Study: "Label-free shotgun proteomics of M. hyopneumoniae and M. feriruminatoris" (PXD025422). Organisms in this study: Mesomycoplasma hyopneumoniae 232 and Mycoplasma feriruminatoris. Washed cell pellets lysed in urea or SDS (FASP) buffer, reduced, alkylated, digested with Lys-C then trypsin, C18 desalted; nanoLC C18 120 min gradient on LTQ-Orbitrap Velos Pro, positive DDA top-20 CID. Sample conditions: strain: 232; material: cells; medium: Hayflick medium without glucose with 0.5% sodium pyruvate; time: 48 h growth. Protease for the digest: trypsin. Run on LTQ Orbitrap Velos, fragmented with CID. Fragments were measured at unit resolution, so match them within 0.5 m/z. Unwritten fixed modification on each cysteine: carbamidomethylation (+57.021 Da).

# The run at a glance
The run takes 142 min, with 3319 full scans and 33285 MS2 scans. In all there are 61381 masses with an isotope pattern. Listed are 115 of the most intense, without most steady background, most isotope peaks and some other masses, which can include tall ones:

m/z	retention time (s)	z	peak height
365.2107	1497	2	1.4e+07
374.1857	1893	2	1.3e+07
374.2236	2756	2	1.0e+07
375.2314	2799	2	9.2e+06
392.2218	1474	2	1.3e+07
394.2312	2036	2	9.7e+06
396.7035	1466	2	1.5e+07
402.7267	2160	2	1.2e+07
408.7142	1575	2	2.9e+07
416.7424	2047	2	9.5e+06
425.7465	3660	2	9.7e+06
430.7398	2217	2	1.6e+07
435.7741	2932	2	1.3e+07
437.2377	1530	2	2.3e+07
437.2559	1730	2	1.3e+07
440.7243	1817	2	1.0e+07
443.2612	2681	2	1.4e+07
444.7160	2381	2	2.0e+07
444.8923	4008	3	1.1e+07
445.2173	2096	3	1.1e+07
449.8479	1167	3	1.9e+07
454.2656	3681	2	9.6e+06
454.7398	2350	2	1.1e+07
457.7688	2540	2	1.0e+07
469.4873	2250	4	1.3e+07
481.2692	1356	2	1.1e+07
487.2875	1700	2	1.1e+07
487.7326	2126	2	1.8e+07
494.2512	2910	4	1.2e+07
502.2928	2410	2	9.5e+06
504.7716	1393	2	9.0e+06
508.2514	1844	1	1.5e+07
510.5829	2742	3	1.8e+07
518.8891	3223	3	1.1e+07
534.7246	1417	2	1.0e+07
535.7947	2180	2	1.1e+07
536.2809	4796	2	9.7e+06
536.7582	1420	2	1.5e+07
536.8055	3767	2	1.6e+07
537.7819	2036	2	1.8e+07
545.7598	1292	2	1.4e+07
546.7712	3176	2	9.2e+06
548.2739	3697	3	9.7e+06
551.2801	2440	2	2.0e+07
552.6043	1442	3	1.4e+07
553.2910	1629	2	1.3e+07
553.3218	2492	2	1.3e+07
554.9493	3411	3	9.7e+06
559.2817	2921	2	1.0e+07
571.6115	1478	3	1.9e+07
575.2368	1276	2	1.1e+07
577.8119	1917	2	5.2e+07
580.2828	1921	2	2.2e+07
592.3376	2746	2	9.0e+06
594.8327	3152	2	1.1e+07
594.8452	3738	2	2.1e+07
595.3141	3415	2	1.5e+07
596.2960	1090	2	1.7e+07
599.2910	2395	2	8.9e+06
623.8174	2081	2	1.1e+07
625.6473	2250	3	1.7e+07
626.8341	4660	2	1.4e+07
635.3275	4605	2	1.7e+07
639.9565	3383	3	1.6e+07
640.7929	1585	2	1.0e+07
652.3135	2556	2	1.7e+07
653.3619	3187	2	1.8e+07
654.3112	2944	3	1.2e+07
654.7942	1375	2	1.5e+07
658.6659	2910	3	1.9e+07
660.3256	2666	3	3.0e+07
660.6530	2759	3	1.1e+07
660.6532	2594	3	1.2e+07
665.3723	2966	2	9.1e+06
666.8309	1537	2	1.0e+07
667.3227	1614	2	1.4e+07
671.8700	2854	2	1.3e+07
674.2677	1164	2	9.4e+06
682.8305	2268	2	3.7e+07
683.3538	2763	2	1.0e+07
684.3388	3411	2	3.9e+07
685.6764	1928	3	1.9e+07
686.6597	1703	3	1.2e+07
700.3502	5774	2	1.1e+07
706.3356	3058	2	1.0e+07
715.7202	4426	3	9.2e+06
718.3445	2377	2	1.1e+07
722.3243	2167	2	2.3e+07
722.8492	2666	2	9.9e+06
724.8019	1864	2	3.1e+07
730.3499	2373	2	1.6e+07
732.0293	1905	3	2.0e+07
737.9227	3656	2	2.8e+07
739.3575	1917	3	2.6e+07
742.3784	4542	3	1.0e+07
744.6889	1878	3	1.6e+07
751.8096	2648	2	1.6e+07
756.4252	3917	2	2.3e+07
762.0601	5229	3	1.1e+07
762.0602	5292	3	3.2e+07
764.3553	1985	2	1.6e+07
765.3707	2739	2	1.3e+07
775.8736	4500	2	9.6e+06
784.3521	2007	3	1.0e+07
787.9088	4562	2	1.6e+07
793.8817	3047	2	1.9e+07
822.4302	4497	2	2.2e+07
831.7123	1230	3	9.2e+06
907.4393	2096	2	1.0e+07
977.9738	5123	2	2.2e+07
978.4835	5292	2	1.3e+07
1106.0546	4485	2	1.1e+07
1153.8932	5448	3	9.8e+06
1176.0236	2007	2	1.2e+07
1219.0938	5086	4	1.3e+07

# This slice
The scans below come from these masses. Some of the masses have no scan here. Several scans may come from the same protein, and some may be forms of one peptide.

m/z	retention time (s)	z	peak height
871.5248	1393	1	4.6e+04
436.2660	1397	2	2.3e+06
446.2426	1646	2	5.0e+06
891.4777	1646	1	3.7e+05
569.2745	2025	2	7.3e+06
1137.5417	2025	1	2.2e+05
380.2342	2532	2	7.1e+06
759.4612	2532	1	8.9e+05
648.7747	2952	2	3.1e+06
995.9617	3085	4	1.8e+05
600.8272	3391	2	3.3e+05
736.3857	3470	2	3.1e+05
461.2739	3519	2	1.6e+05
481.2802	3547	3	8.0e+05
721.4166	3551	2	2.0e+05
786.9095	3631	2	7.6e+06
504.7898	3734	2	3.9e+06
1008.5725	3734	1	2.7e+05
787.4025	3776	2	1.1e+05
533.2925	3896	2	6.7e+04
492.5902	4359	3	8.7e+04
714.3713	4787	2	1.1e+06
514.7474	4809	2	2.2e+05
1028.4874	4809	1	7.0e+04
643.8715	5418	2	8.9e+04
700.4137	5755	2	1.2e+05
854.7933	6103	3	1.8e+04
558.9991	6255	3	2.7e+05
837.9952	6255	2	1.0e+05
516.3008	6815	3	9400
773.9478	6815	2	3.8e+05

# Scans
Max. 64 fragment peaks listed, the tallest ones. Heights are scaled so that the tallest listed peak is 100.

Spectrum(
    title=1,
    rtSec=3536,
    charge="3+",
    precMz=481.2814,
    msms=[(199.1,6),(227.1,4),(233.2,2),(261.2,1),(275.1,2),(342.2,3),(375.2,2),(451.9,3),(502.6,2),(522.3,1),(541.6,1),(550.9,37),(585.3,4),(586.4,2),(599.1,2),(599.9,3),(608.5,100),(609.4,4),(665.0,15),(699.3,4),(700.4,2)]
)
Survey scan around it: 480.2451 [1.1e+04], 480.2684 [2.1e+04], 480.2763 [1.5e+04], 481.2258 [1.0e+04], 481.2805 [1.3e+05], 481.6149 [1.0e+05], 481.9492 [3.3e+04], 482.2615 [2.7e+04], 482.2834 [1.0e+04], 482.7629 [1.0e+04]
Peptide matches: {"LLDPSQISVVDKK": "probable"}
Assignments:
| m/z | ion |
|---|---|
| 275.1 | y2+ |
| 550.9 | y10++ |
| 608.5 | y11++ |
| 665.0 | y12++ |
| 227.1 | b2+ |
| 342.2 | b3+ |
| 375.2 | b7-H2O++ |
| 199.1 | a2+ |

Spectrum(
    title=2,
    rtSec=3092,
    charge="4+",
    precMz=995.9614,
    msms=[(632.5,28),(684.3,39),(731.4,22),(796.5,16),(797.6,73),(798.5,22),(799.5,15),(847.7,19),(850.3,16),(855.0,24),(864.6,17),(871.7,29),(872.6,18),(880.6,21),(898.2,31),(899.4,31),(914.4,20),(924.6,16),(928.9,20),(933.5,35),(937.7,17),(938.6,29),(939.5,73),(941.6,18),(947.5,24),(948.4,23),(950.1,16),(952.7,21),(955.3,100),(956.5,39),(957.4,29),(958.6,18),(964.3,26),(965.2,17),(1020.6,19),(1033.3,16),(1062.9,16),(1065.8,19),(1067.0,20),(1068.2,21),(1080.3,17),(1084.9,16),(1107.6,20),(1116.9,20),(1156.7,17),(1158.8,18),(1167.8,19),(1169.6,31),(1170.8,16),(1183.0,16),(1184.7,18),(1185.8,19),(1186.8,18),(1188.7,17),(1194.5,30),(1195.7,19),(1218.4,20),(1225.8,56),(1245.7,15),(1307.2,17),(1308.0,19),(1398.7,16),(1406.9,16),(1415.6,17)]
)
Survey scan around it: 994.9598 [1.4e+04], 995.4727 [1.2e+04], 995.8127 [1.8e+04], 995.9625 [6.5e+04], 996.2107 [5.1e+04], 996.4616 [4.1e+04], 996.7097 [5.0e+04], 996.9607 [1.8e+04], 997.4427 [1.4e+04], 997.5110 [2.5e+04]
Peptide matches: {"GQSQSQQTQPVSTSSPQTSQNSLPNSTSSSN[Deamidated]SVLENEK as its M+1 isotope": "unlikely", "GQSQSQQTQPVSTSSPQTSQNSLPN[Deamidated]STSSSN[Deamidated]SVLENEK": "unlikely", "GQSQSQQTQPVSTSSPQTSQN[Deamidated]SLPNSTSSSN[Deamidated]SVLENEK": "unlikely", "GQSQSQQTQPVSTSSPQTSQ[Deamidated]NSLPNSTSSSN[Deamidated]SVLENEK": "unlikely"}
Assignments (best match):
| m/z | ion |
|---|---|
| 632.5 | y5+ |
| 731.4 | y6+ |
| 933.5 | y8+ |
| 1020.6 | y9+ |
| 1107.6 | y10+ |
| 1194.5 | y11+ |
| 797.6 | y15++ |
| 1169.6 | b11+ |
| 1170.8 | b11+ isotope |
| 1195.7 | y11+ isotope |

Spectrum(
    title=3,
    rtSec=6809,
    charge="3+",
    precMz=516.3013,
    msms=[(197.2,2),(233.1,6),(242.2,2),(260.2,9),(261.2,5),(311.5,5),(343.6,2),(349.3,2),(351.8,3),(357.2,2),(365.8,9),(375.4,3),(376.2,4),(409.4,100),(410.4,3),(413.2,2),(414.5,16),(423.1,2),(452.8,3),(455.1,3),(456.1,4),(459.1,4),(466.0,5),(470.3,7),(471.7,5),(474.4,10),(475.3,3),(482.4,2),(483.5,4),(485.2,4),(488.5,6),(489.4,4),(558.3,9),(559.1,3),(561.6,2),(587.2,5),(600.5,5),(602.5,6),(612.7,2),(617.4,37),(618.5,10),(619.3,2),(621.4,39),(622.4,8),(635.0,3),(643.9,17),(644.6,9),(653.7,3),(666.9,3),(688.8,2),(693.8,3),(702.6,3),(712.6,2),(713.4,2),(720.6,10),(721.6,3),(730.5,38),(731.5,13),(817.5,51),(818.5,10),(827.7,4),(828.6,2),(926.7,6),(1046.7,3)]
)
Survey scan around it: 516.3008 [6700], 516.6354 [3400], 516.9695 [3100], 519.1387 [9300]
Peptide matches: {"FIIQDLPVFVDLK": "confident"}
Assignments:
| m/z | ion |
|---|---|
| 260.2 | y2+ |
| 375.4 | y3+ |
| 621.4 | y5+ |
| 720.6 | y6+ |
| 817.5 | y7+ |
| 409.4 | y7++ |
| 466.0 | y8++ |
| 643.9 | y11++ |
| 617.4 | b5+ |
| 730.5 | b6+ |
| 365.8 | b6++ |
| 414.5 | b7++ |
| 926.7 | b8+ |
| 644.6 | b11++ |
| 242.2 | y2-H2O+ |
| 474.4 | y4+ or a4+ |
| 618.5 | b5+ isotope |
| 622.4 | y5+ isotope |
| 721.6 | y6+ isotope |
| 731.5 | b6+ isotope |
| 818.5 | y7+ isotope |

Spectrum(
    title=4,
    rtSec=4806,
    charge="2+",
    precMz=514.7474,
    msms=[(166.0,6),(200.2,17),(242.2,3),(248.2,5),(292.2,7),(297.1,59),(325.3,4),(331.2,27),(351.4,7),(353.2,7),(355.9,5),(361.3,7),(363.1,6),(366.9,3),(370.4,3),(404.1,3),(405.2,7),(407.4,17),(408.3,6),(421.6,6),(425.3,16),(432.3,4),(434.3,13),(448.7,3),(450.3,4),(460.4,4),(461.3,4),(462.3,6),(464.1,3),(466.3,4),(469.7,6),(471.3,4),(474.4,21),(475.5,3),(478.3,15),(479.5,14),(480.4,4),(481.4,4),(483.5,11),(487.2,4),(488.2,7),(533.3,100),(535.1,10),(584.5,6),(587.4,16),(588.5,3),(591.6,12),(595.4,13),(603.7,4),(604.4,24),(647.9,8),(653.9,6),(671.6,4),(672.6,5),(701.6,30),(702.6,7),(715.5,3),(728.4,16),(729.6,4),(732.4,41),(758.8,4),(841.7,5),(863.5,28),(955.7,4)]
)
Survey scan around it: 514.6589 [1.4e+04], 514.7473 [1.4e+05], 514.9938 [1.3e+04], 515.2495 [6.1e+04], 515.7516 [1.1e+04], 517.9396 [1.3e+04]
Peptide matches: {"YQAAVAQMF": "confident"}
Assignments:
| m/z | ion |
|---|---|
| 166.0 | y1+ |
| 297.1 | y2+ |
| 425.3 | y3+ |
| 595.4 | y5+ |
| 292.2 | b2+ |
| 434.3 | b4+ |
| 533.3 | b5+ |
| 604.4 | b6+ |
| 732.4 | b7+ |
| 863.5 | b8+ |
| 587.4 | b6-NH3+ |
| 715.5 | b7-NH3+ |
| 588.5 | b6-NH3+ isotope |

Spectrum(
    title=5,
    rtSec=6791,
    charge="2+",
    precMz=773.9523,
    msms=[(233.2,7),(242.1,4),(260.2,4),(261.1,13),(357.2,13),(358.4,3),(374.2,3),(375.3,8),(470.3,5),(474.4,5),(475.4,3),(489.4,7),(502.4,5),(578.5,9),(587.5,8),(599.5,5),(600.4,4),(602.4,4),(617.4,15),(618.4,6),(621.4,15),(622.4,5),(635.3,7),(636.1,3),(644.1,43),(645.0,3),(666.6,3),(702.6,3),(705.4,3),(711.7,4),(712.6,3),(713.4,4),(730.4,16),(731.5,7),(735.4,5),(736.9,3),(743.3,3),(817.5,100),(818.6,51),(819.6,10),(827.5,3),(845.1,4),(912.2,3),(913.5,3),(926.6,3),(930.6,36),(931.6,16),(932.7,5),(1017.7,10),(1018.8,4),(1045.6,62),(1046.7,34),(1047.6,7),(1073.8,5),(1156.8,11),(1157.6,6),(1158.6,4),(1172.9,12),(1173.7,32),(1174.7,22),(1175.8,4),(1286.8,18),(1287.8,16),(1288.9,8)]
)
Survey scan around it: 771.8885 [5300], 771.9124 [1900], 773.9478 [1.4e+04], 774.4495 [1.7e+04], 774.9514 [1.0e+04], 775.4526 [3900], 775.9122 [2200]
The same neutral mass as scan 3, at another charge and at about the same time. Shared peaks include scan 3's b5+, b6+, b8+, y2+, y3+, y5+, y7+ and y11++.
Peptide matches: {"FIIQDLPVFVDLK": "probable"}
Assignments:
| m/z | ion |
|---|---|
| 260.2 | y2+ |
| 375.3 | y3+ |
| 621.4 | y5+ |
| 817.5 | y7+ |
| 930.6 | y8+ |
| 1045.6 | y9+ |
| 1173.7 | y10+ |
| 587.5 | y10++ |
| 1286.8 | y11+ |
| 644.1 | y11++ |
| 261.1 | b2+ |
| 374.2 | b3+ |
| 502.4 | b4+ |
| 617.4 | b5+ |
| 730.4 | b6+ |
| 827.5 | b7+ |
| 926.6 | b8+ |
| 1073.8 | b9+ |
| 1172.9 | b10+ |
| 913.5 | y8-NH3+ |
| 1156.8 | y10-NH3+ |
| 578.5 | y10-H2O++ |
| 599.5 | b5-H2O+ |
| 713.4 | b6-NH3+ |
| 233.2 | a2+ |
| 357.2 | y3-H2O+ or b3-NH3+ |
| 618.4 | b5+ isotope |
| 622.4 | y5+ isotope |
| 731.5 | b6+ isotope |
| 818.6 | y7+ isotope |
| 931.6 | y8+ isotope |
| 1046.7 | y9+ isotope |
| 1157.6 | y10-NH3+ isotope |
| 1174.7 | y10+ isotope |

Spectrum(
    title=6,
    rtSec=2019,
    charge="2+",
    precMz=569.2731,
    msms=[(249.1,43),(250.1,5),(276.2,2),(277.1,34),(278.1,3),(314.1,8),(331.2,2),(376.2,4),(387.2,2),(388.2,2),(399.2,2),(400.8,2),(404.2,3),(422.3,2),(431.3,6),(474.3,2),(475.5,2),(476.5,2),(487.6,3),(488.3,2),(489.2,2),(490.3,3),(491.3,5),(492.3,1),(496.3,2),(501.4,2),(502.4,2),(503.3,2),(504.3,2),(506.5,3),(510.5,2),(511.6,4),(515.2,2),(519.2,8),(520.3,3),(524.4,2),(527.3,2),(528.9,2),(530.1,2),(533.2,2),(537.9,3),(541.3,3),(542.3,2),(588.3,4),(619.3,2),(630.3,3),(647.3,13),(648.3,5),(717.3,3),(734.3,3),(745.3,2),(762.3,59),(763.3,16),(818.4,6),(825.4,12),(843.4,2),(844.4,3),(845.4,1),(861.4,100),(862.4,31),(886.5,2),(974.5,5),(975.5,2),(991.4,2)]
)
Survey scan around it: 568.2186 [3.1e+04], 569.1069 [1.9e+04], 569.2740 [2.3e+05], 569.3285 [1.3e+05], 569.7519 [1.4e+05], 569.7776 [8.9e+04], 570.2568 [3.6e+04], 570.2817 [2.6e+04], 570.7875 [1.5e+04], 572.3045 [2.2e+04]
Peptide matches: {"YLVDQDQEK": "confident"}
Assignments:
| m/z | ion |
|---|---|
| 276.2 | y2+ |
| 404.2 | y3+ |
| 519.2 | y4+ |
| 647.3 | y5+ |
| 762.3 | y6+ |
| 861.4 | y7+ |
| 431.3 | y7++ |
| 277.1 | b2+ |
| 376.2 | b3+ |
| 491.3 | b4+ |
| 619.3 | b5+ |
| 734.3 | b6+ |
| 991.4 | b8+ |
| 630.3 | y5-NH3+ |
| 843.4 | y7-H2O+ |
| 717.3 | b6-NH3+ |
| 249.1 | a2+ |
| 492.3 | b4+ isotope |
| 520.3 | y4+ isotope |
| 648.3 | y5+ isotope |
| 763.3 | y6+ isotope |

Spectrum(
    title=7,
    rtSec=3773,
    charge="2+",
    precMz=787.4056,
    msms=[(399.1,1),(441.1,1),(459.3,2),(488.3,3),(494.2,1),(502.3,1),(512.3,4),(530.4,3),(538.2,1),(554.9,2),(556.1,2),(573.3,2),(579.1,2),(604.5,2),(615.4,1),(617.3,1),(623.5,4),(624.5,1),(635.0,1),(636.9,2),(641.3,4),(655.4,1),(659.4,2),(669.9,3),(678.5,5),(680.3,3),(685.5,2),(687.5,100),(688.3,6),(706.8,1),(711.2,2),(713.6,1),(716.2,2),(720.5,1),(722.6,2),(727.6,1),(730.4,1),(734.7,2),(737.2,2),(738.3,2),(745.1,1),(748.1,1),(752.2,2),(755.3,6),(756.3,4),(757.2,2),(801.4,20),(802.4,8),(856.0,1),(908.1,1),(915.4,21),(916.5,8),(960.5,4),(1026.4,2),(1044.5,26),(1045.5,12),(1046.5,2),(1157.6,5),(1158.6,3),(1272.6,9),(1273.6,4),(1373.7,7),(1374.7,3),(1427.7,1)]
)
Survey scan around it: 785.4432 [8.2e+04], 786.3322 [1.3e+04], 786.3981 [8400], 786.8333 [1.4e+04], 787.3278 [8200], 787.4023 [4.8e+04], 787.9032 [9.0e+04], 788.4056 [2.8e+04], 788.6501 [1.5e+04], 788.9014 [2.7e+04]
Peptide matches: {"TVTN[Deamidated]LENPSEEVLK": "confident"}
Assignments:
| m/z | ion |
|---|---|
| 488.3 | y4+ |
| 801.4 | y7+ |
| 915.4 | y8+ |
| 1044.5 | y9+ |
| 1157.6 | y10+ |
| 1272.6 | y11+ |
| 1373.7 | y12+ |
| 687.5 | y12++ |
| 530.4 | b5+ |
| 659.4 | b6+ |
| 678.5 | y12-H2O++ |
| 512.3 | b5-H2O+ |
| 641.3 | b6-H2O+ |
| 755.3 | b7-H2O+ |
| 802.4 | y7+ isotope |
| 916.5 | y8+ isotope |
| 1045.5 | y9+ isotope |
| 1158.6 | y10+ isotope |
| 1273.6 | y11+ isotope |
| 1374.7 | y12+ isotope |

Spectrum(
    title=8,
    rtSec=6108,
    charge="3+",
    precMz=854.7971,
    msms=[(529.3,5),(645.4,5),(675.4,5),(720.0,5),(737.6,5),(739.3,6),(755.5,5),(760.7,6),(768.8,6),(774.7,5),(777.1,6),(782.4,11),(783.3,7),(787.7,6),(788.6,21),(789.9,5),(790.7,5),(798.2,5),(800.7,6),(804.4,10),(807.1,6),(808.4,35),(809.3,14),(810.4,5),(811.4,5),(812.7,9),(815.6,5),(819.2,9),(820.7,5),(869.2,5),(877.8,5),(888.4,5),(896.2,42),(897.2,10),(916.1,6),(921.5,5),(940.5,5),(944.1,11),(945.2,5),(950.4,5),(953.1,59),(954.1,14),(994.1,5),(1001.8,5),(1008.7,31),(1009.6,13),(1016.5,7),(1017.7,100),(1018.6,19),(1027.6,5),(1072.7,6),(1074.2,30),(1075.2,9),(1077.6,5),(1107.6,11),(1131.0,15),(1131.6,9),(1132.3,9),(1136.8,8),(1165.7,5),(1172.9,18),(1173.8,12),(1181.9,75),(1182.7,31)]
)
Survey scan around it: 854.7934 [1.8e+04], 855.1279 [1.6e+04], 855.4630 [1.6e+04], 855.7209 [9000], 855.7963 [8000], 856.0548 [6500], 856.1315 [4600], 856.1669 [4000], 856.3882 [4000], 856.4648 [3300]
Peptide matches: {"TVTNLENPSEEVLKSIYLLNTGK": "confident"}
Assignments:
| m/z | ion |
|---|---|
| 645.4 | y6+ |
| 808.4 | y7+ |
| 921.5 | y8+ |
| 1008.7 | y9+ |
| 1136.8 | y10+ |
| 804.4 | y14++ |
| 896.2 | y16++ |
| 953.1 | y17++ |
| 1017.7 | y18++ |
| 1074.2 | y19++ |
| 1131.0 | y20++ |
| 1181.9 | y21++ |
| 529.3 | b5+ |
| 1072.7 | b19++ |
| 944.1 | y17-H2O++ |
| 812.7 | b15-H2O++ |
| 809.3 | y7+ isotope |
| 1009.6 | y9+ isotope |

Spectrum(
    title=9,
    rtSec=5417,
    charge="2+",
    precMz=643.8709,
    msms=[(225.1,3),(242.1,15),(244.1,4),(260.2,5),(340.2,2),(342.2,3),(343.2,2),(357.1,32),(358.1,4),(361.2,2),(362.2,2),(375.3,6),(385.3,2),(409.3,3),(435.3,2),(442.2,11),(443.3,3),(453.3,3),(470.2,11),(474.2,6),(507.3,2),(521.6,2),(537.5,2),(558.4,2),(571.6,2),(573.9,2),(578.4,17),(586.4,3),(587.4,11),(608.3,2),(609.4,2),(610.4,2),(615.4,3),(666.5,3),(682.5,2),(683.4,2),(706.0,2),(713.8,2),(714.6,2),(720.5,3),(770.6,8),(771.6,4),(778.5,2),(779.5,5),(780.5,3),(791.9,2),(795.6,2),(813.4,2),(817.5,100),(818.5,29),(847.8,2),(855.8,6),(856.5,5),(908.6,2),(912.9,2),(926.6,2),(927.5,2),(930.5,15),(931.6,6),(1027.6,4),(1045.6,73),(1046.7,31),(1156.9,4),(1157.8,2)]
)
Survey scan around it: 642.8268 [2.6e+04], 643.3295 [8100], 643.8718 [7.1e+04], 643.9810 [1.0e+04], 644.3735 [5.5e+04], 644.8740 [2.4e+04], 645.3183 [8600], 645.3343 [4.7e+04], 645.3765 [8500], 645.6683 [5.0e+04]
Relative to scan 3, the neutral mass is about 260.15 Da lighter. Shared peaks include that scan's y2+, y3+, y6+, y7+ and y7++. Moved by the same mass: that scan's b5+ to 357.1 (b3+ here), b6+ to 470.2 (b4+ here).
Peptide matches: {"IQDLPVFVDLK": "confident"}
Assignments:
| m/z | ion |
|---|---|
| 260.2 | y2+ |
| 375.3 | y3+ |
| 474.2 | y4+ |
| 720.5 | y6+ |
| 817.5 | y7+ |
| 409.3 | y7++ |
| 930.5 | y8+ |
| 1045.6 | y9+ |
| 587.4 | y10++ |
| 242.1 | b2+ |
| 357.1 | b3+ |
| 470.2 | b4+ |
| 813.4 | b7+ |
| 578.4 | y10-H2O++ |
| 225.1 | b2-NH3+ |
| 453.3 | b4-NH3+ |
| 442.2 | a4+ |
| 818.5 | y7+ isotope |
| 931.6 | y8+ isotope |
| 1046.7 | y9+ isotope |

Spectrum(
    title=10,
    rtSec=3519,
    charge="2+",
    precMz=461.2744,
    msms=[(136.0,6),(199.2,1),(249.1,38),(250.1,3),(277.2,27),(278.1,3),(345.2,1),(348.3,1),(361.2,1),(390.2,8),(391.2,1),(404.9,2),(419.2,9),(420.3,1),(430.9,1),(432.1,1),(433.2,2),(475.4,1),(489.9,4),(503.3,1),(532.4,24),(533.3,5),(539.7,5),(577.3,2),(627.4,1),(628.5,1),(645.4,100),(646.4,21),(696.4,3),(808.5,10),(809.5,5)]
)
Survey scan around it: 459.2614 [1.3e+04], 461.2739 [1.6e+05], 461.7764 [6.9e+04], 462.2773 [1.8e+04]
Peptide matches: {"IYLLNTGK": "confident"}
Assignments:
| m/z | ion |
|---|---|
| 419.2 | y4+ |
| 532.4 | y5+ |
| 645.4 | y6+ |
| 808.5 | y7+ |
| 404.9 | y7++ |
| 277.2 | b2+ |
| 390.2 | b3+ |
| 503.3 | b4+ |
| 249.1 | a2+ |
| 136.0 | Imm-Y |
| 391.2 | b3+ isotope |
| 420.3 | y4+ isotope |
| 533.3 | y5+ isotope |
| 646.4 | y6+ isotope |
| 809.5 | y7+ isotope |

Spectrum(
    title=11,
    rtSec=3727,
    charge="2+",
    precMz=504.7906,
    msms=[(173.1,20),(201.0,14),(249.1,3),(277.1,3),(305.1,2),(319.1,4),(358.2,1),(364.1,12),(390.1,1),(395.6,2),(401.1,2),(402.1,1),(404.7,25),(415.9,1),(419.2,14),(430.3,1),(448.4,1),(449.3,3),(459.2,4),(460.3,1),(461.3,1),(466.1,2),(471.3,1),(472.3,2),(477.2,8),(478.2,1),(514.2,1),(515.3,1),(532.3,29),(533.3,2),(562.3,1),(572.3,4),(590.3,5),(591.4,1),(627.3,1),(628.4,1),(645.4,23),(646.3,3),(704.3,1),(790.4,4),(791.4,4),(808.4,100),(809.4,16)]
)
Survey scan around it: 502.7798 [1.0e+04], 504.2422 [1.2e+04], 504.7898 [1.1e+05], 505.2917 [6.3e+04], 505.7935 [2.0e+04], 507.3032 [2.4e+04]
Against scan 10, the neutral mass is about 87.03 Da heavier. Shared peaks include scan 10's y4+, y5+, y6+, y7+ and y7++. Moved by the same mass: that scan's b2+ to 364.1 (b3+ here), b3+ to 477.2 (b4+ here), b4+ to 590.3 (b5+ here).
Peptide matches: {"SIYLLNTGK": "confident"}
Assignments:
| m/z | ion |
|---|---|
| 419.2 | y4+ |
| 532.3 | y5+ |
| 645.4 | y6+ |
| 808.4 | y7+ |
| 404.7 | y7++ |
| 201.0 | b2+ |
| 364.1 | b3+ |
| 477.2 | b4+ |
| 590.3 | b5+ |
| 790.4 | y7-H2O+ |
| 459.2 | b4-H2O+ |
| 572.3 | b5-H2O+ |
| 173.1 | a2+ |
| 449.3 | a4+ |
| 460.3 | b4-H2O+ isotope |
| 478.2 | b4+ isotope |
| 533.3 | y5+ isotope |
| 591.4 | b5+ isotope |
| 646.3 | y6+ isotope |
| 809.4 | y7+ isotope |

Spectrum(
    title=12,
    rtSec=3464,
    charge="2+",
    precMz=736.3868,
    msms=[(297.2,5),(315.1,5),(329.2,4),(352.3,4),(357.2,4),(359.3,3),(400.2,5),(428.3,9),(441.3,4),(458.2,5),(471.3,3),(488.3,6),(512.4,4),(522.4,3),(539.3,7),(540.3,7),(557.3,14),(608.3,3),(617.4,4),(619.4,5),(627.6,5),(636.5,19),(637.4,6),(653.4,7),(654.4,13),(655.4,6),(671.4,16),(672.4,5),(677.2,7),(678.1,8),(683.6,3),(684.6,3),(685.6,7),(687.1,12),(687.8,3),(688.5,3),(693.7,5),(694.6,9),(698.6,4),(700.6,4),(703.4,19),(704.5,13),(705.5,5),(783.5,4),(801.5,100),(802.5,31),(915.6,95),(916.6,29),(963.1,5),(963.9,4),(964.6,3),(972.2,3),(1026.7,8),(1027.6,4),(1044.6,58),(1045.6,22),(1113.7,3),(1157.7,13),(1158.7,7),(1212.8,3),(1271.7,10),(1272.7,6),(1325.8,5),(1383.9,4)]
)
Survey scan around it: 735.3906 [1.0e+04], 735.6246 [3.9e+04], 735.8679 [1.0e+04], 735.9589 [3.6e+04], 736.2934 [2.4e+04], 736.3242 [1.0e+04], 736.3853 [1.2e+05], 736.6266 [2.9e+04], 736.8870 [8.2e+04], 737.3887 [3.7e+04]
Compared with scan 7, this peptide measures about 102.04 Da lighter. Recurring here: scan 7's y4+, y7+, y8+, y9+, y10+ and y12++. Shifted by that mass: that scan's b5+ to 428.3 (b4+ here), b6+ to 557.3 (b5+ here), y12+ to 1271.7 (y11+ here).
Peptide matches: {"VTNLENPSEEVLK": "confident"}
Assignments:
| m/z | ion |
|---|---|
| 359.3 | y3+ |
| 488.3 | y4+ |
| 617.4 | y5+ |
| 801.5 | y7+ |
| 915.6 | y8+ |
| 1044.6 | y9+ |
| 1157.7 | y10+ |
| 1271.7 | y11+ |
| 636.5 | y11++ |
| 687.1 | y12++ |
| 315.1 | b3+ |
| 428.3 | b4+ |
| 557.3 | b5+ |
| 671.4 | b6+ |
| 1113.7 | b10+ |
| 1212.8 | b11+ |
| 1325.8 | b12+ |
| 471.3 | y4-NH3+ |
| 783.5 | y7-H2O+ |
| 1026.7 | y9-H2O+ |
| 678.1 | y12-H2O++ |
| 297.2 | b3-H2O+ |
| 539.3 | b5-H2O+ |
| 540.3 | b5-NH3+ |
| 653.4 | b6-H2O+ |
| 654.4 | b6-NH3+ |
| 400.2 | a4+ |
| 655.4 | b6-NH3+ isotope |
| 672.4 | b6+ isotope |
| 802.5 | y7+ isotope |
| 916.6 | y8+ isotope |
| 1045.6 | y9+ isotope |
| 1158.7 | y10+ isotope |
| 1272.7 | y11+ isotope |

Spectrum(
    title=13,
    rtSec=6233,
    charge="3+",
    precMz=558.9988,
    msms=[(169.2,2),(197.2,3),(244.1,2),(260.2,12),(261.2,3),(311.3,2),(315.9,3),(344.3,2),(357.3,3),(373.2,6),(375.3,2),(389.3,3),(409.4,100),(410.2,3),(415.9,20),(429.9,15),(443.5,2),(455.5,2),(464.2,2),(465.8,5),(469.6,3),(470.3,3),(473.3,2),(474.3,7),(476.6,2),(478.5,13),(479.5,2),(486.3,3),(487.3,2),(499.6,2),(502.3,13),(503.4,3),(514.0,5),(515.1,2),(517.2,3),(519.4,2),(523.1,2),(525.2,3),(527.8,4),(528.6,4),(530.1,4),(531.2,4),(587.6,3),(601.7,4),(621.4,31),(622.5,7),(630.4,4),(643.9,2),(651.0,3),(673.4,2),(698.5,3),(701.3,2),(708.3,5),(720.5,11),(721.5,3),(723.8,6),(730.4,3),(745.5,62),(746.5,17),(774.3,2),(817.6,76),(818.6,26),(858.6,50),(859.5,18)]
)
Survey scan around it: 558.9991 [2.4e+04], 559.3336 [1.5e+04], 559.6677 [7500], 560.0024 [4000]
Relative to scan 5, the neutral mass is about 128.08 Da heavier. Shared peaks include that scan's y2+, y3+, y5+, y7+, y10++ and y11++. Moved by the same mass: that scan's b2+ to 389.3 (b3+ here), b3+ to 502.3 (b4+ here), b4+ to 630.4 (b5+ here), b5+ to 745.5 (b6+ here), b6+ to 858.6 (b7+ here).
Peptide matches: {"KFIIQDLPVFVDLK": "confident"}
Assignments:
| m/z | ion |
|---|---|
| 260.2 | y2+ |
| 375.3 | y3+ |
| 474.3 | y4+ |
| 621.4 | y5+ |
| 720.5 | y6+ |
| 817.6 | y7+ |
| 409.4 | y7++ |
| 465.8 | y8++ |
| 587.6 | y10++ |
| 643.9 | y11++ |
| 389.3 | b3+ |
| 502.3 | b4+ |
| 630.4 | b5+ |
| 745.5 | b6+ |
| 858.6 | b7+ |
| 429.9 | b7++ |
| 478.5 | b8++ |
| 651.0 | b11++ |
| 357.3 | y3-H2O+ |
| 503.4 | b4+ isotope |
| 622.5 | y5+ isotope |
| 721.5 | y6+ isotope |
| 746.5 | b6+ isotope |
| 818.6 | y7+ isotope |
| 859.5 | b7+ isotope |

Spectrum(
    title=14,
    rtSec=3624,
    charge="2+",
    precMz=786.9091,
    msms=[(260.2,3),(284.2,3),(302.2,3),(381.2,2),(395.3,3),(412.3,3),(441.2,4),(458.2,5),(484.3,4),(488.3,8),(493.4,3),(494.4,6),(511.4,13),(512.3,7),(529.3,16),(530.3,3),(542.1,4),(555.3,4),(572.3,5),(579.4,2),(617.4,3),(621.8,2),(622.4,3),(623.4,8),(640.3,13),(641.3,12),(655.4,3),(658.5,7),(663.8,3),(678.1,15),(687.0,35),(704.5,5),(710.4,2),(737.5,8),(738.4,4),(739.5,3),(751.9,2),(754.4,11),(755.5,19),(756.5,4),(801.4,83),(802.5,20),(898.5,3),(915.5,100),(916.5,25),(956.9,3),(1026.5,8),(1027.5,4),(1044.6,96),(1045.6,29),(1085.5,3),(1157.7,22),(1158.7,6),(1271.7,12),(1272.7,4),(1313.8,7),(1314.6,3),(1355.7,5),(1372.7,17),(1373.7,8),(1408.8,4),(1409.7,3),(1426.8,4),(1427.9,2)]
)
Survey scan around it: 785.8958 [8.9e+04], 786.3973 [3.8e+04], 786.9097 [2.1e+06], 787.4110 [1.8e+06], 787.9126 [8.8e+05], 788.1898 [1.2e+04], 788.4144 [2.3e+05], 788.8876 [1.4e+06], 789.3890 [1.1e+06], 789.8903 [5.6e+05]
Compared with scan 7, the neutral mass is about 0.99 Da lighter. Shared peaks include scan 7's y4+, y7+, y8+, y9+ and y10+.
Peptide matches: {"TVTNLENPSEEVLK": "confident"}
Assignments:
| m/z | ion |
|---|---|
| 260.2 | y2+ |
| 488.3 | y4+ |
| 617.4 | y5+ |
| 704.5 | y6+ |
| 801.4 | y7+ |
| 915.5 | y8+ |
| 1044.6 | y9+ |
| 1157.7 | y10+ |
| 579.4 | y10++ |
| 1271.7 | y11+ |
| 1372.7 | y12+ |
| 687.0 | y12++ |
| 302.2 | b3+ |
| 529.3 | b5+ |
| 658.5 | b6+ |
| 1085.5 | b10+ |
| 1313.8 | b12+ |
| 1426.8 | b13+ |
| 898.5 | y8-NH3+ |
| 1026.5 | y9-H2O+ |
| 1355.7 | y12-NH3+ |
| 678.1 | y12-H2O++ |
| 284.2 | b3-H2O+ |
| 511.4 | b5-H2O+ |
| 640.3 | b6-H2O+ |
| 754.4 | b7-H2O+ |
| 755.5 | b7-NH3+ |
| 1408.8 | b13-H2O+ |
| 530.3 | b5+ isotope |
| 756.5 | b7-NH3+ isotope |
| 802.5 | y7+ isotope |
| 916.5 | y8+ isotope |
| 1045.6 | y9+ isotope |
| 1158.7 | y10+ isotope |
| 1272.7 | y11+ isotope |
| 1314.6 | b12+ isotope |
| 1373.7 | y12+ isotope |
| 1427.9 | b13+ isotope |

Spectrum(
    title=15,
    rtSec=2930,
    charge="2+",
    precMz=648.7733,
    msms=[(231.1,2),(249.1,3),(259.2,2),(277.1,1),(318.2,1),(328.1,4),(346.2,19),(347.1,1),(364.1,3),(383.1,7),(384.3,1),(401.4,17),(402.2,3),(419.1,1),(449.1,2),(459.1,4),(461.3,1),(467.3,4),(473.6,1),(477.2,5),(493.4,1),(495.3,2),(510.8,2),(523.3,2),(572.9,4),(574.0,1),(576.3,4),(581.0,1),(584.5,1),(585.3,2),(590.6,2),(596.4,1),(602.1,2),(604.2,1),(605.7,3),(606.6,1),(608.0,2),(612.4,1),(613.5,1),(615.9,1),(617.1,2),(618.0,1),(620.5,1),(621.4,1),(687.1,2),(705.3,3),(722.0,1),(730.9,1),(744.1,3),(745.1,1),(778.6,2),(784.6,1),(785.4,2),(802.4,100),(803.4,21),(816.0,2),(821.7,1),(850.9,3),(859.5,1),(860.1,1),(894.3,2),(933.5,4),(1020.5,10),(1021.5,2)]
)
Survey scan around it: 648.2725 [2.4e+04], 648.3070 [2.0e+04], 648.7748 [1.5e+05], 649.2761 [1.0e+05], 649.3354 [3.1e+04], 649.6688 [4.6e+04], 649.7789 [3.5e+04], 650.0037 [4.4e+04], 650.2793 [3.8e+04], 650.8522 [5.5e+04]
Peptide matches: {"EFSMPEDQDAK": "confident"}
Assignments:
| m/z | ion |
|---|---|
| 576.3 | y5+ |
| 705.3 | y6+ |
| 802.4 | y7+ |
| 933.5 | y8+ |
| 1020.5 | y9+ |
| 364.1 | b3+ |
| 785.4 | y7-NH3+ |
| 259.2 | b2-H2O+ |
| 346.2 | b3-H2O+ |
| 477.2 | b4-H2O+ |
| 249.1 | a2+ |
| 803.4 | y7+ isotope |
| 1021.5 | y9+ isotope |

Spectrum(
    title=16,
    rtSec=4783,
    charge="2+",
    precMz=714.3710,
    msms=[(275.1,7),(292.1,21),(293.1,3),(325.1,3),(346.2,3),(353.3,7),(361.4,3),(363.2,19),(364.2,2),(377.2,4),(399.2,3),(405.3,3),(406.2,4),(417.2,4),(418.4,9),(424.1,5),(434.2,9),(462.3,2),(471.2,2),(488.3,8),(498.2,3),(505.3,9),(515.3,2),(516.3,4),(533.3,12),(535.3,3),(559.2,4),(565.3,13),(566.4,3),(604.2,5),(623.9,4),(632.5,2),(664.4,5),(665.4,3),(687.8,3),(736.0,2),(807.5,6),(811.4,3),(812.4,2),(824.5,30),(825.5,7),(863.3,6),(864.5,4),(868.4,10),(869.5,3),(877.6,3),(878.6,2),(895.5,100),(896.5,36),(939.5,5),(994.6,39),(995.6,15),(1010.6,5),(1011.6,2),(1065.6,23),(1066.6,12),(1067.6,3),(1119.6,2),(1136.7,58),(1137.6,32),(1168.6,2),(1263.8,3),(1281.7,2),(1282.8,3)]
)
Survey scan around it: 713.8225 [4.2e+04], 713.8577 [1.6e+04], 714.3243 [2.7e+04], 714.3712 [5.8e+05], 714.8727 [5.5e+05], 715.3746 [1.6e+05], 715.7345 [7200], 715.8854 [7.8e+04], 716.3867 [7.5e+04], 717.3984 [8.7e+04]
Against scan 4, the neutral mass is about 399.25 Da heavier. Recurring here: scan 4's b2+, b4+, b5+, b6+ and b8+. Shifted by that mass: scan 4's y1+ to 565.3 (y5+ here), y3+ to 824.5 (y7+ here), y5+ to 994.6 (y9+ here).
Peptide matches: {"YQAAVAQMFGTIK": "confident"}
Assignments:
| m/z | ion |
|---|---|
| 361.4 | y3+ |
| 418.4 | y4+ |
| 565.3 | y5+ |
| 824.5 | y7+ |
| 895.5 | y8+ |
| 994.6 | y9+ |
| 1065.6 | y10+ |
| 1136.7 | y11+ |
| 292.1 | b2+ |
| 363.2 | b3+ |
| 434.2 | b4+ |
| 533.3 | b5+ |
| 604.2 | b6+ |
| 863.3 | b8+ |
| 1010.6 | b9+ |
| 1168.6 | b11+ |
| 1281.7 | b12+ |
| 807.5 | y7-NH3+ |
| 1119.6 | y11-NH3+ |
| 275.1 | b2-NH3+ |
| 346.2 | b3-NH3+ |
| 417.2 | b4-NH3+ |
| 515.3 | b5-H2O+ |
| 516.3 | b5-NH3+ |
| 1263.8 | b12-H2O+ |
| 406.2 | a4+ |
| 505.3 | a5+ |
| 364.2 | b3+ isotope |
| 566.4 | y5+ isotope |
| 825.5 | y7+ isotope |
| 864.5 | b8+ isotope |
| 896.5 | y8+ isotope |
| 995.6 | y9+ isotope |
| 1011.6 | b9+ isotope |
| 1066.6 | y10+ isotope |
| 1137.6 | y11+ isotope |

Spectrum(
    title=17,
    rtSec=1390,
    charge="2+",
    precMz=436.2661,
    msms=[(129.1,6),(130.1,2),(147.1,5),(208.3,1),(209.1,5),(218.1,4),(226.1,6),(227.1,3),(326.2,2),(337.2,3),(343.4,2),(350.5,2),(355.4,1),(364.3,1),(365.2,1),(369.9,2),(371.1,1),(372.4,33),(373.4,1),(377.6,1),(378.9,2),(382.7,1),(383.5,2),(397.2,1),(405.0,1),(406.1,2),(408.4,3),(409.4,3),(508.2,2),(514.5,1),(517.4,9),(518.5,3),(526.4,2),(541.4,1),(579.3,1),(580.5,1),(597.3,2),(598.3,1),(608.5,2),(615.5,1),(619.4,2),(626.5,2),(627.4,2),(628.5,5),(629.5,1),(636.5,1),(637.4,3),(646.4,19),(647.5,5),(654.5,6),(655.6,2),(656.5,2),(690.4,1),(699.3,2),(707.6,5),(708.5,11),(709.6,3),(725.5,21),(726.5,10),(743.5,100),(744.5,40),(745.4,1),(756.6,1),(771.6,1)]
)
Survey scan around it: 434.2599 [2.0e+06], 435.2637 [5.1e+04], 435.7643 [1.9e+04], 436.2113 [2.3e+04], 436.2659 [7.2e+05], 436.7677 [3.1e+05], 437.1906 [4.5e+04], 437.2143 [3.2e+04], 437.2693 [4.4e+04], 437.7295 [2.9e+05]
Peptide matches: {"KPEVSLAK": "confident"}
Assignments:
| m/z | ion |
|---|---|
| 147.1 | y1+ |
| 218.1 | y2+ |
| 517.4 | y5+ |
| 646.4 | y6+ |
| 743.5 | y7+ |
| 372.4 | y7++ |
| 226.1 | b2+ |
| 654.5 | b6+ |
| 725.5 | b7+ |
| 129.1 | y1-H2O+ |
| 628.5 | y6-H2O+ |
| 209.1 | b2-NH3+ |
| 337.2 | b3-H2O+ |
| 637.4 | b6-NH3+ |
| 707.6 | b7-H2O+ |
| 708.5 | b7-NH3+ |
| 626.5 | a6+ |
| 518.5 | y5+ isotope |
| 629.5 | y6-H2O+ isotope |
| 647.5 | y6+ isotope |
| 655.6 | b6+ isotope |
| 709.6 | b7-NH3+ isotope |
| 726.5 | b7+ isotope |
| 744.5 | y7+ isotope |

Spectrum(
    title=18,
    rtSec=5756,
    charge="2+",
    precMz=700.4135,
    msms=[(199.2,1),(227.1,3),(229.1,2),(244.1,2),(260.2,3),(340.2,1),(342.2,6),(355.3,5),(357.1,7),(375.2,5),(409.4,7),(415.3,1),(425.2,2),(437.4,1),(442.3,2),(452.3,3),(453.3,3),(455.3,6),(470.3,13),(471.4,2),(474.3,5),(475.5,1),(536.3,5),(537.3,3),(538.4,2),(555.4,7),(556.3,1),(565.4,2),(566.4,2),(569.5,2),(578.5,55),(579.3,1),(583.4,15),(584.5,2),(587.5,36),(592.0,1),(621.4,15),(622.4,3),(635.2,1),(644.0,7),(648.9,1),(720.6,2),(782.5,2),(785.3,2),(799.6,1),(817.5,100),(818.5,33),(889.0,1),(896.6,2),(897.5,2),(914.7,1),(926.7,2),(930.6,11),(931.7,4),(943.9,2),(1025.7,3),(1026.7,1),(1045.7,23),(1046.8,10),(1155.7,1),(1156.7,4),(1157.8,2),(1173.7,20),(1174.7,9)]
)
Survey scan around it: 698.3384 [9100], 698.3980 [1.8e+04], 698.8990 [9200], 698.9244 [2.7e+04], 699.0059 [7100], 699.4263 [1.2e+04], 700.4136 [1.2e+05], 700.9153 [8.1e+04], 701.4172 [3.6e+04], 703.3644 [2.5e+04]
Against scan 9, the neutral mass is about 113.09 Da heavier. The peaks in common include scan 9's y2+, y3+, y4+, y7+, y7++, y8+, y9+ and y10++. Moved by the same mass: scan 9's b2+ to 355.3 (b3+ here), b3+ to 470.3 (b4+ here), b4+ to 583.4 (b5+ here).
Peptide matches: {"IIQDLPVFVDLK": "confident"}
Assignments:
| m/z | ion |
|---|---|
| 260.2 | y2+ |
| 375.2 | y3+ |
| 474.3 | y4+ |
| 621.4 | y5+ |
| 817.5 | y7+ |
| 409.4 | y7++ |
| 930.6 | y8+ |
| 1045.7 | y9+ |
| 1173.7 | y10+ |
| 587.5 | y10++ |
| 644.0 | y11++ |
| 227.1 | b2+ |
| 355.3 | b3+ |
| 470.3 | b4+ |
| 583.4 | b5+ |
| 1025.7 | b9+ |
| 1156.7 | y10-NH3+ |
| 578.5 | y10-H2O++ |
| 452.3 | b4-H2O+ |
| 566.4 | b5-NH3+ |
| 555.4 | a5+ |
| 471.4 | b4+ isotope |
| 475.5 | y4+ isotope |
| 584.5 | b5+ isotope |
| 622.4 | y5+ isotope |
| 818.5 | y7+ isotope |
| 931.7 | y8+ isotope |
| 1026.7 | b9+ isotope |
| 1046.8 | y9+ isotope |
| 1157.8 | y10-NH3+ isotope |
| 1174.7 | y10+ isotope |

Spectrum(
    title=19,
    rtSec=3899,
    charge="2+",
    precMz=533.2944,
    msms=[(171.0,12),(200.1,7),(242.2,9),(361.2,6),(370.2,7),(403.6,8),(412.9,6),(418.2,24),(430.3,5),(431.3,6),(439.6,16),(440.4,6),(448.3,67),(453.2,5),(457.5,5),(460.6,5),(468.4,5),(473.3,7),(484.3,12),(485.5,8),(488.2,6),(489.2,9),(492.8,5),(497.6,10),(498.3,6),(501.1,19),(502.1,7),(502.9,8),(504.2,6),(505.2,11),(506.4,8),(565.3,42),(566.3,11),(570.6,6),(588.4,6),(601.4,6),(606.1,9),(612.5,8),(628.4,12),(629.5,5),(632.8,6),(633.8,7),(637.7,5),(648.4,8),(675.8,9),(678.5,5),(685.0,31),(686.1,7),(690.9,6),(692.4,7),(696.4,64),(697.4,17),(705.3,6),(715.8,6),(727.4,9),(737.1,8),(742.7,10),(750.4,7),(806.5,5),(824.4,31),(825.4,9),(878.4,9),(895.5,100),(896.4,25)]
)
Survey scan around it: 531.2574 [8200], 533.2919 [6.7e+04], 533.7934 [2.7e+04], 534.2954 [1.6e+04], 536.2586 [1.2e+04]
Relative to scan 16, this peptide measures about 362.15 Da lighter. The peaks in common include scan 16's y3+, y4+, y5+, y7+ and y8+. Moved by the same mass: scan 16's b5+ to 171.0 (b2+ here), b8+ to 501.1 (b5+ here), b9+ to 648.4 (b6+ here).
Peptide matches: {"AVAQMFGTIK": "confident"}
Assignments:
| m/z | ion |
|---|---|
| 361.2 | y3+ |
| 418.2 | y4+ |
| 565.3 | y5+ |
| 696.4 | y6+ |
| 824.4 | y7+ |
| 895.5 | y8+ |
| 448.3 | y8++ |
| 171.0 | b2+ |
| 370.2 | b4+ |
| 501.1 | b5+ |
| 648.4 | b6+ |
| 705.3 | b7+ |
| 878.4 | y8-NH3+ |
| 484.3 | b5-NH3+ |
| 473.3 | a5+ |
| 242.2 | b3+ or y2-H2O+ |
| 502.1 | b5+ isotope |
| 566.3 | y5+ isotope |
| 697.4 | y6+ isotope |
| 825.4 | y7+ isotope |
| 896.4 | y8+ isotope |

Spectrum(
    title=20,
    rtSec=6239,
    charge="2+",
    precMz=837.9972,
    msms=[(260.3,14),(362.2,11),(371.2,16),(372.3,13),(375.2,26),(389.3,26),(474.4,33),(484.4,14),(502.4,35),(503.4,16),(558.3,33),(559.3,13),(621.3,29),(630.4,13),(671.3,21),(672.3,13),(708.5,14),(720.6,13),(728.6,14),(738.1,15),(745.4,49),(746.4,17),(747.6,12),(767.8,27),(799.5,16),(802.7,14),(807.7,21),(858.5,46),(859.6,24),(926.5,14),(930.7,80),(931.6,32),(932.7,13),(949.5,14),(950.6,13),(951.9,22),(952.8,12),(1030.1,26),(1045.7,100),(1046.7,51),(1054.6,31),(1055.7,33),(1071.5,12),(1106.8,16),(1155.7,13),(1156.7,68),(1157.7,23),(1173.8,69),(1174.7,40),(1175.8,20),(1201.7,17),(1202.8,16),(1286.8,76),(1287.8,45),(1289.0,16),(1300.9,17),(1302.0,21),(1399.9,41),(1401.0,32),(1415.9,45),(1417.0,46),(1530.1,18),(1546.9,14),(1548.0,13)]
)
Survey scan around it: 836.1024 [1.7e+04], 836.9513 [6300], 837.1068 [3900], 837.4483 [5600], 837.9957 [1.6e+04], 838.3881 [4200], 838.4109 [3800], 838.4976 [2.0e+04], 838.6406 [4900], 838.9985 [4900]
Same neutral mass as scan 13, at another charge and at about the same time. Recurring here: scan 13's b5+, b6+, b7+, y2+, y3+, y4+, y5+ and y6+.
Peptide matches: {"KFIIQDLPVFVDLK": "confident"}
Assignments:
| m/z | ion |
|---|---|
| 260.3 | y2+ |
| 375.2 | y3+ |
| 474.4 | y4+ |
| 621.3 | y5+ |
| 720.6 | y6+ |
| 930.7 | y8+ |
| 1045.7 | y9+ |
| 1173.8 | y10+ |
| 1286.8 | y11+ |
| 1399.9 | y12+ |
| 1546.9 | y13+ |
| 389.3 | b3+ |
| 502.4 | b4+ |
| 630.4 | b5+ |
| 745.4 | b6+ |
| 858.5 | b7+ |
| 1054.6 | b9+ |
| 1201.7 | b10+ |
| 1300.9 | b11+ |
| 1415.9 | b12+ |
| 708.5 | b12++ |
| 1155.7 | y10-H2O+ |
| 1156.7 | y10-NH3+ |
| 371.2 | b3-H2O+ |
| 484.4 | b4-H2O+ |
| 728.6 | b6-NH3+ |
| 503.4 | b4+ isotope |
| 746.4 | b6+ isotope |
| 859.6 | b7+ isotope |
| 931.6 | y8+ isotope |
| 1046.7 | y9+ isotope |
| 1157.7 | y10-NH3+ isotope |
| 1174.7 | y10+ isotope |
| 1202.8 | b10+ isotope |
| 1287.8 | y11+ isotope |
| 1401.0 | y12+ isotope |
| 1417.0 | b12+ isotope |
| 1548.0 | y13+ isotope |

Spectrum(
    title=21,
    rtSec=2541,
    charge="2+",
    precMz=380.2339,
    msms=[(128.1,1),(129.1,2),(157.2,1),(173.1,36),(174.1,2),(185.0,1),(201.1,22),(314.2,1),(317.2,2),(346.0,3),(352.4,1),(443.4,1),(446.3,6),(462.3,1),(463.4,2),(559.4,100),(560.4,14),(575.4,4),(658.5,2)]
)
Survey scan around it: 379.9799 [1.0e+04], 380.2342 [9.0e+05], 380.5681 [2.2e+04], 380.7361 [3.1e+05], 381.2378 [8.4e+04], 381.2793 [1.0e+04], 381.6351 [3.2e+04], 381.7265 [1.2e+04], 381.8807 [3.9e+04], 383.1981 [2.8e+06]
Peptide matches: {"TVIEGLK": "confident"}
Assignments:
| m/z | ion |
|---|---|
| 317.2 | y3+ |
| 446.3 | y4+ |
| 559.4 | y5+ |
| 658.5 | y6+ |
| 201.1 | b2+ |
| 314.2 | b3+ |
| 129.1 | y1-H2O+ |
| 173.1 | a2+ |
| 560.4 | y5+ isotope |

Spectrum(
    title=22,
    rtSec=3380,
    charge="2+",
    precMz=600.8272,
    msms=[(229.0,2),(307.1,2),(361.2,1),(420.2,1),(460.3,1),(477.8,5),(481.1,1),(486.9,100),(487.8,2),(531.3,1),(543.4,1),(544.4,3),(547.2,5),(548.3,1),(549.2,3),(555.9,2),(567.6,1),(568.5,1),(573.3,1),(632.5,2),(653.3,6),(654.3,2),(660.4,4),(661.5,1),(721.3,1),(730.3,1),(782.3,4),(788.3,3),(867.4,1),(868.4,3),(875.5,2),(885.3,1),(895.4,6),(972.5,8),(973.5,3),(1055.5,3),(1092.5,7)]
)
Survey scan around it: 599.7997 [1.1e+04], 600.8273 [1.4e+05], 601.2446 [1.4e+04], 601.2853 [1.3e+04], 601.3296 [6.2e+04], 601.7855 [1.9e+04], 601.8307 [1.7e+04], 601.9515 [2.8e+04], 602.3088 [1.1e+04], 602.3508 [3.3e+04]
Peptide matches: {"LDPSQISVVDK": "confident"}
Assignments:
| m/z | ion |
|---|---|
| 361.2 | y3+ |
| 460.3 | y4+ |
| 547.2 | y5+ |
| 660.4 | y6+ |
| 788.3 | y7+ |
| 875.5 | y8+ |
| 972.5 | y9+ |
| 486.9 | y9++ |
| 544.4 | y10++ |
| 654.3 | b6+ |
| 477.8 | y9-H2O++ |
| 548.3 | y5+ isotope |
| 661.5 | y6+ isotope |
| 973.5 | y9+ isotope |

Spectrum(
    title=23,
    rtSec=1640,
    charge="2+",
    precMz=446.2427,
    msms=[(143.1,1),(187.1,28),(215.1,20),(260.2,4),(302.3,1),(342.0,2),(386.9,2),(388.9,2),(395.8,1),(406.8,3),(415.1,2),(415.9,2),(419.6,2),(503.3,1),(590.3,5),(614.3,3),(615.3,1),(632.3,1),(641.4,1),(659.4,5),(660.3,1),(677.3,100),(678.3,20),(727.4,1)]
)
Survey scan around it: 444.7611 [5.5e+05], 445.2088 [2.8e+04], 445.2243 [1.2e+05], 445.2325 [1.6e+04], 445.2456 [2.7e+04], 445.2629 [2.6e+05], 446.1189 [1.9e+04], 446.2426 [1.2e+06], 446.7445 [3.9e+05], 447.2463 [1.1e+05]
Peptide matches: {"TLSSNEIK": "confident"}
Assignments:
| m/z | ion |
|---|---|
| 260.2 | y2+ |
| 590.3 | y5+ |
| 677.3 | y6+ |
| 215.1 | b2+ |
| 632.3 | b6+ |
| 659.4 | y6-H2O+ |
| 614.3 | b6-H2O+ |
| 187.1 | a2+ |
| 678.3 | y6+ isotope |

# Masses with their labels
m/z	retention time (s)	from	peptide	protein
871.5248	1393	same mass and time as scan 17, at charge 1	KPEVSLAK	P102
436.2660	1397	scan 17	KPEVSLAK	P102
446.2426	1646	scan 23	TLSSNEIK	P102
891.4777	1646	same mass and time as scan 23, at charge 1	TLSSNEIK	P102
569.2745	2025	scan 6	YLVDQDQEK	P102
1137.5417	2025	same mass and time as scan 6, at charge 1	YLVDQDQEK	P102
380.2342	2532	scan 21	TVIEGLK	P102
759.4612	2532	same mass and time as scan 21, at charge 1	TVIEGLK	P102
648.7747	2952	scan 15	EFSMPEDQDAK	P102
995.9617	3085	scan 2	GQSQSQQTQPVSTSSPQTSQNSLPNSTSSSN[Deamidated]SVLENEK as its M+1 isotope (only a guess)	P102, if the peptide is right
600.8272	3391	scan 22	LDPSQISVVDK	P102
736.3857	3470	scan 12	VTNLENPSEEVLK	P102
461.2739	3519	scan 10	IYLLNTGK	P102
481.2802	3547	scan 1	LLDPSQISVVDKK	P102
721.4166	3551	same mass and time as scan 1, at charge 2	LLDPSQISVVDKK	P102
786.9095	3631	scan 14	TVTNLENPSEEVLK	P102
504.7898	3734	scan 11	SIYLLNTGK	P102
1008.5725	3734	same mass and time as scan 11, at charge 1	SIYLLNTGK	P102
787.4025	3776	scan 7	TVTN[Deamidated]LENPSEEVLK	P102
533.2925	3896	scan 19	AVAQMFGTIK	P102
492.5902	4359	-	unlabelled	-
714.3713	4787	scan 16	YQAAVAQMFGTIK	P102
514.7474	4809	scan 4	YQAAVAQMF	P102
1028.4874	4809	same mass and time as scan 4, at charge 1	YQAAVAQMF	P102
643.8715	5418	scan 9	IQDLPVFVDLK	P102
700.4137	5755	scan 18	IIQDLPVFVDLK	P102
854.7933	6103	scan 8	TVTNLENPSEEVLKSIYLLNTGK	P102
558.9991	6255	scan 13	KFIIQDLPVFVDLK	P102
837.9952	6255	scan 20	KFIIQDLPVFVDLK	P102
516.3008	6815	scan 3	FIIQDLPVFVDLK	P102
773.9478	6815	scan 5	FIIQDLPVFVDLK	P102

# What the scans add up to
- Scans 1, 3, 4, 5, 6, 7, 8, 9, 10, 11, 12, 13, 14, 15, 16, 17, 18, 19, 20, 21, 22 and 23: 19 peptides of Protein p102 (P102, Q601M0, Mesomycoplasma hyopneumoniae). These scans cover residues 371-383, 407-420, 426-438, 442-460, 472-503, 510-516 and 534-541 of its 904 residues. Scan 2 may belong here too.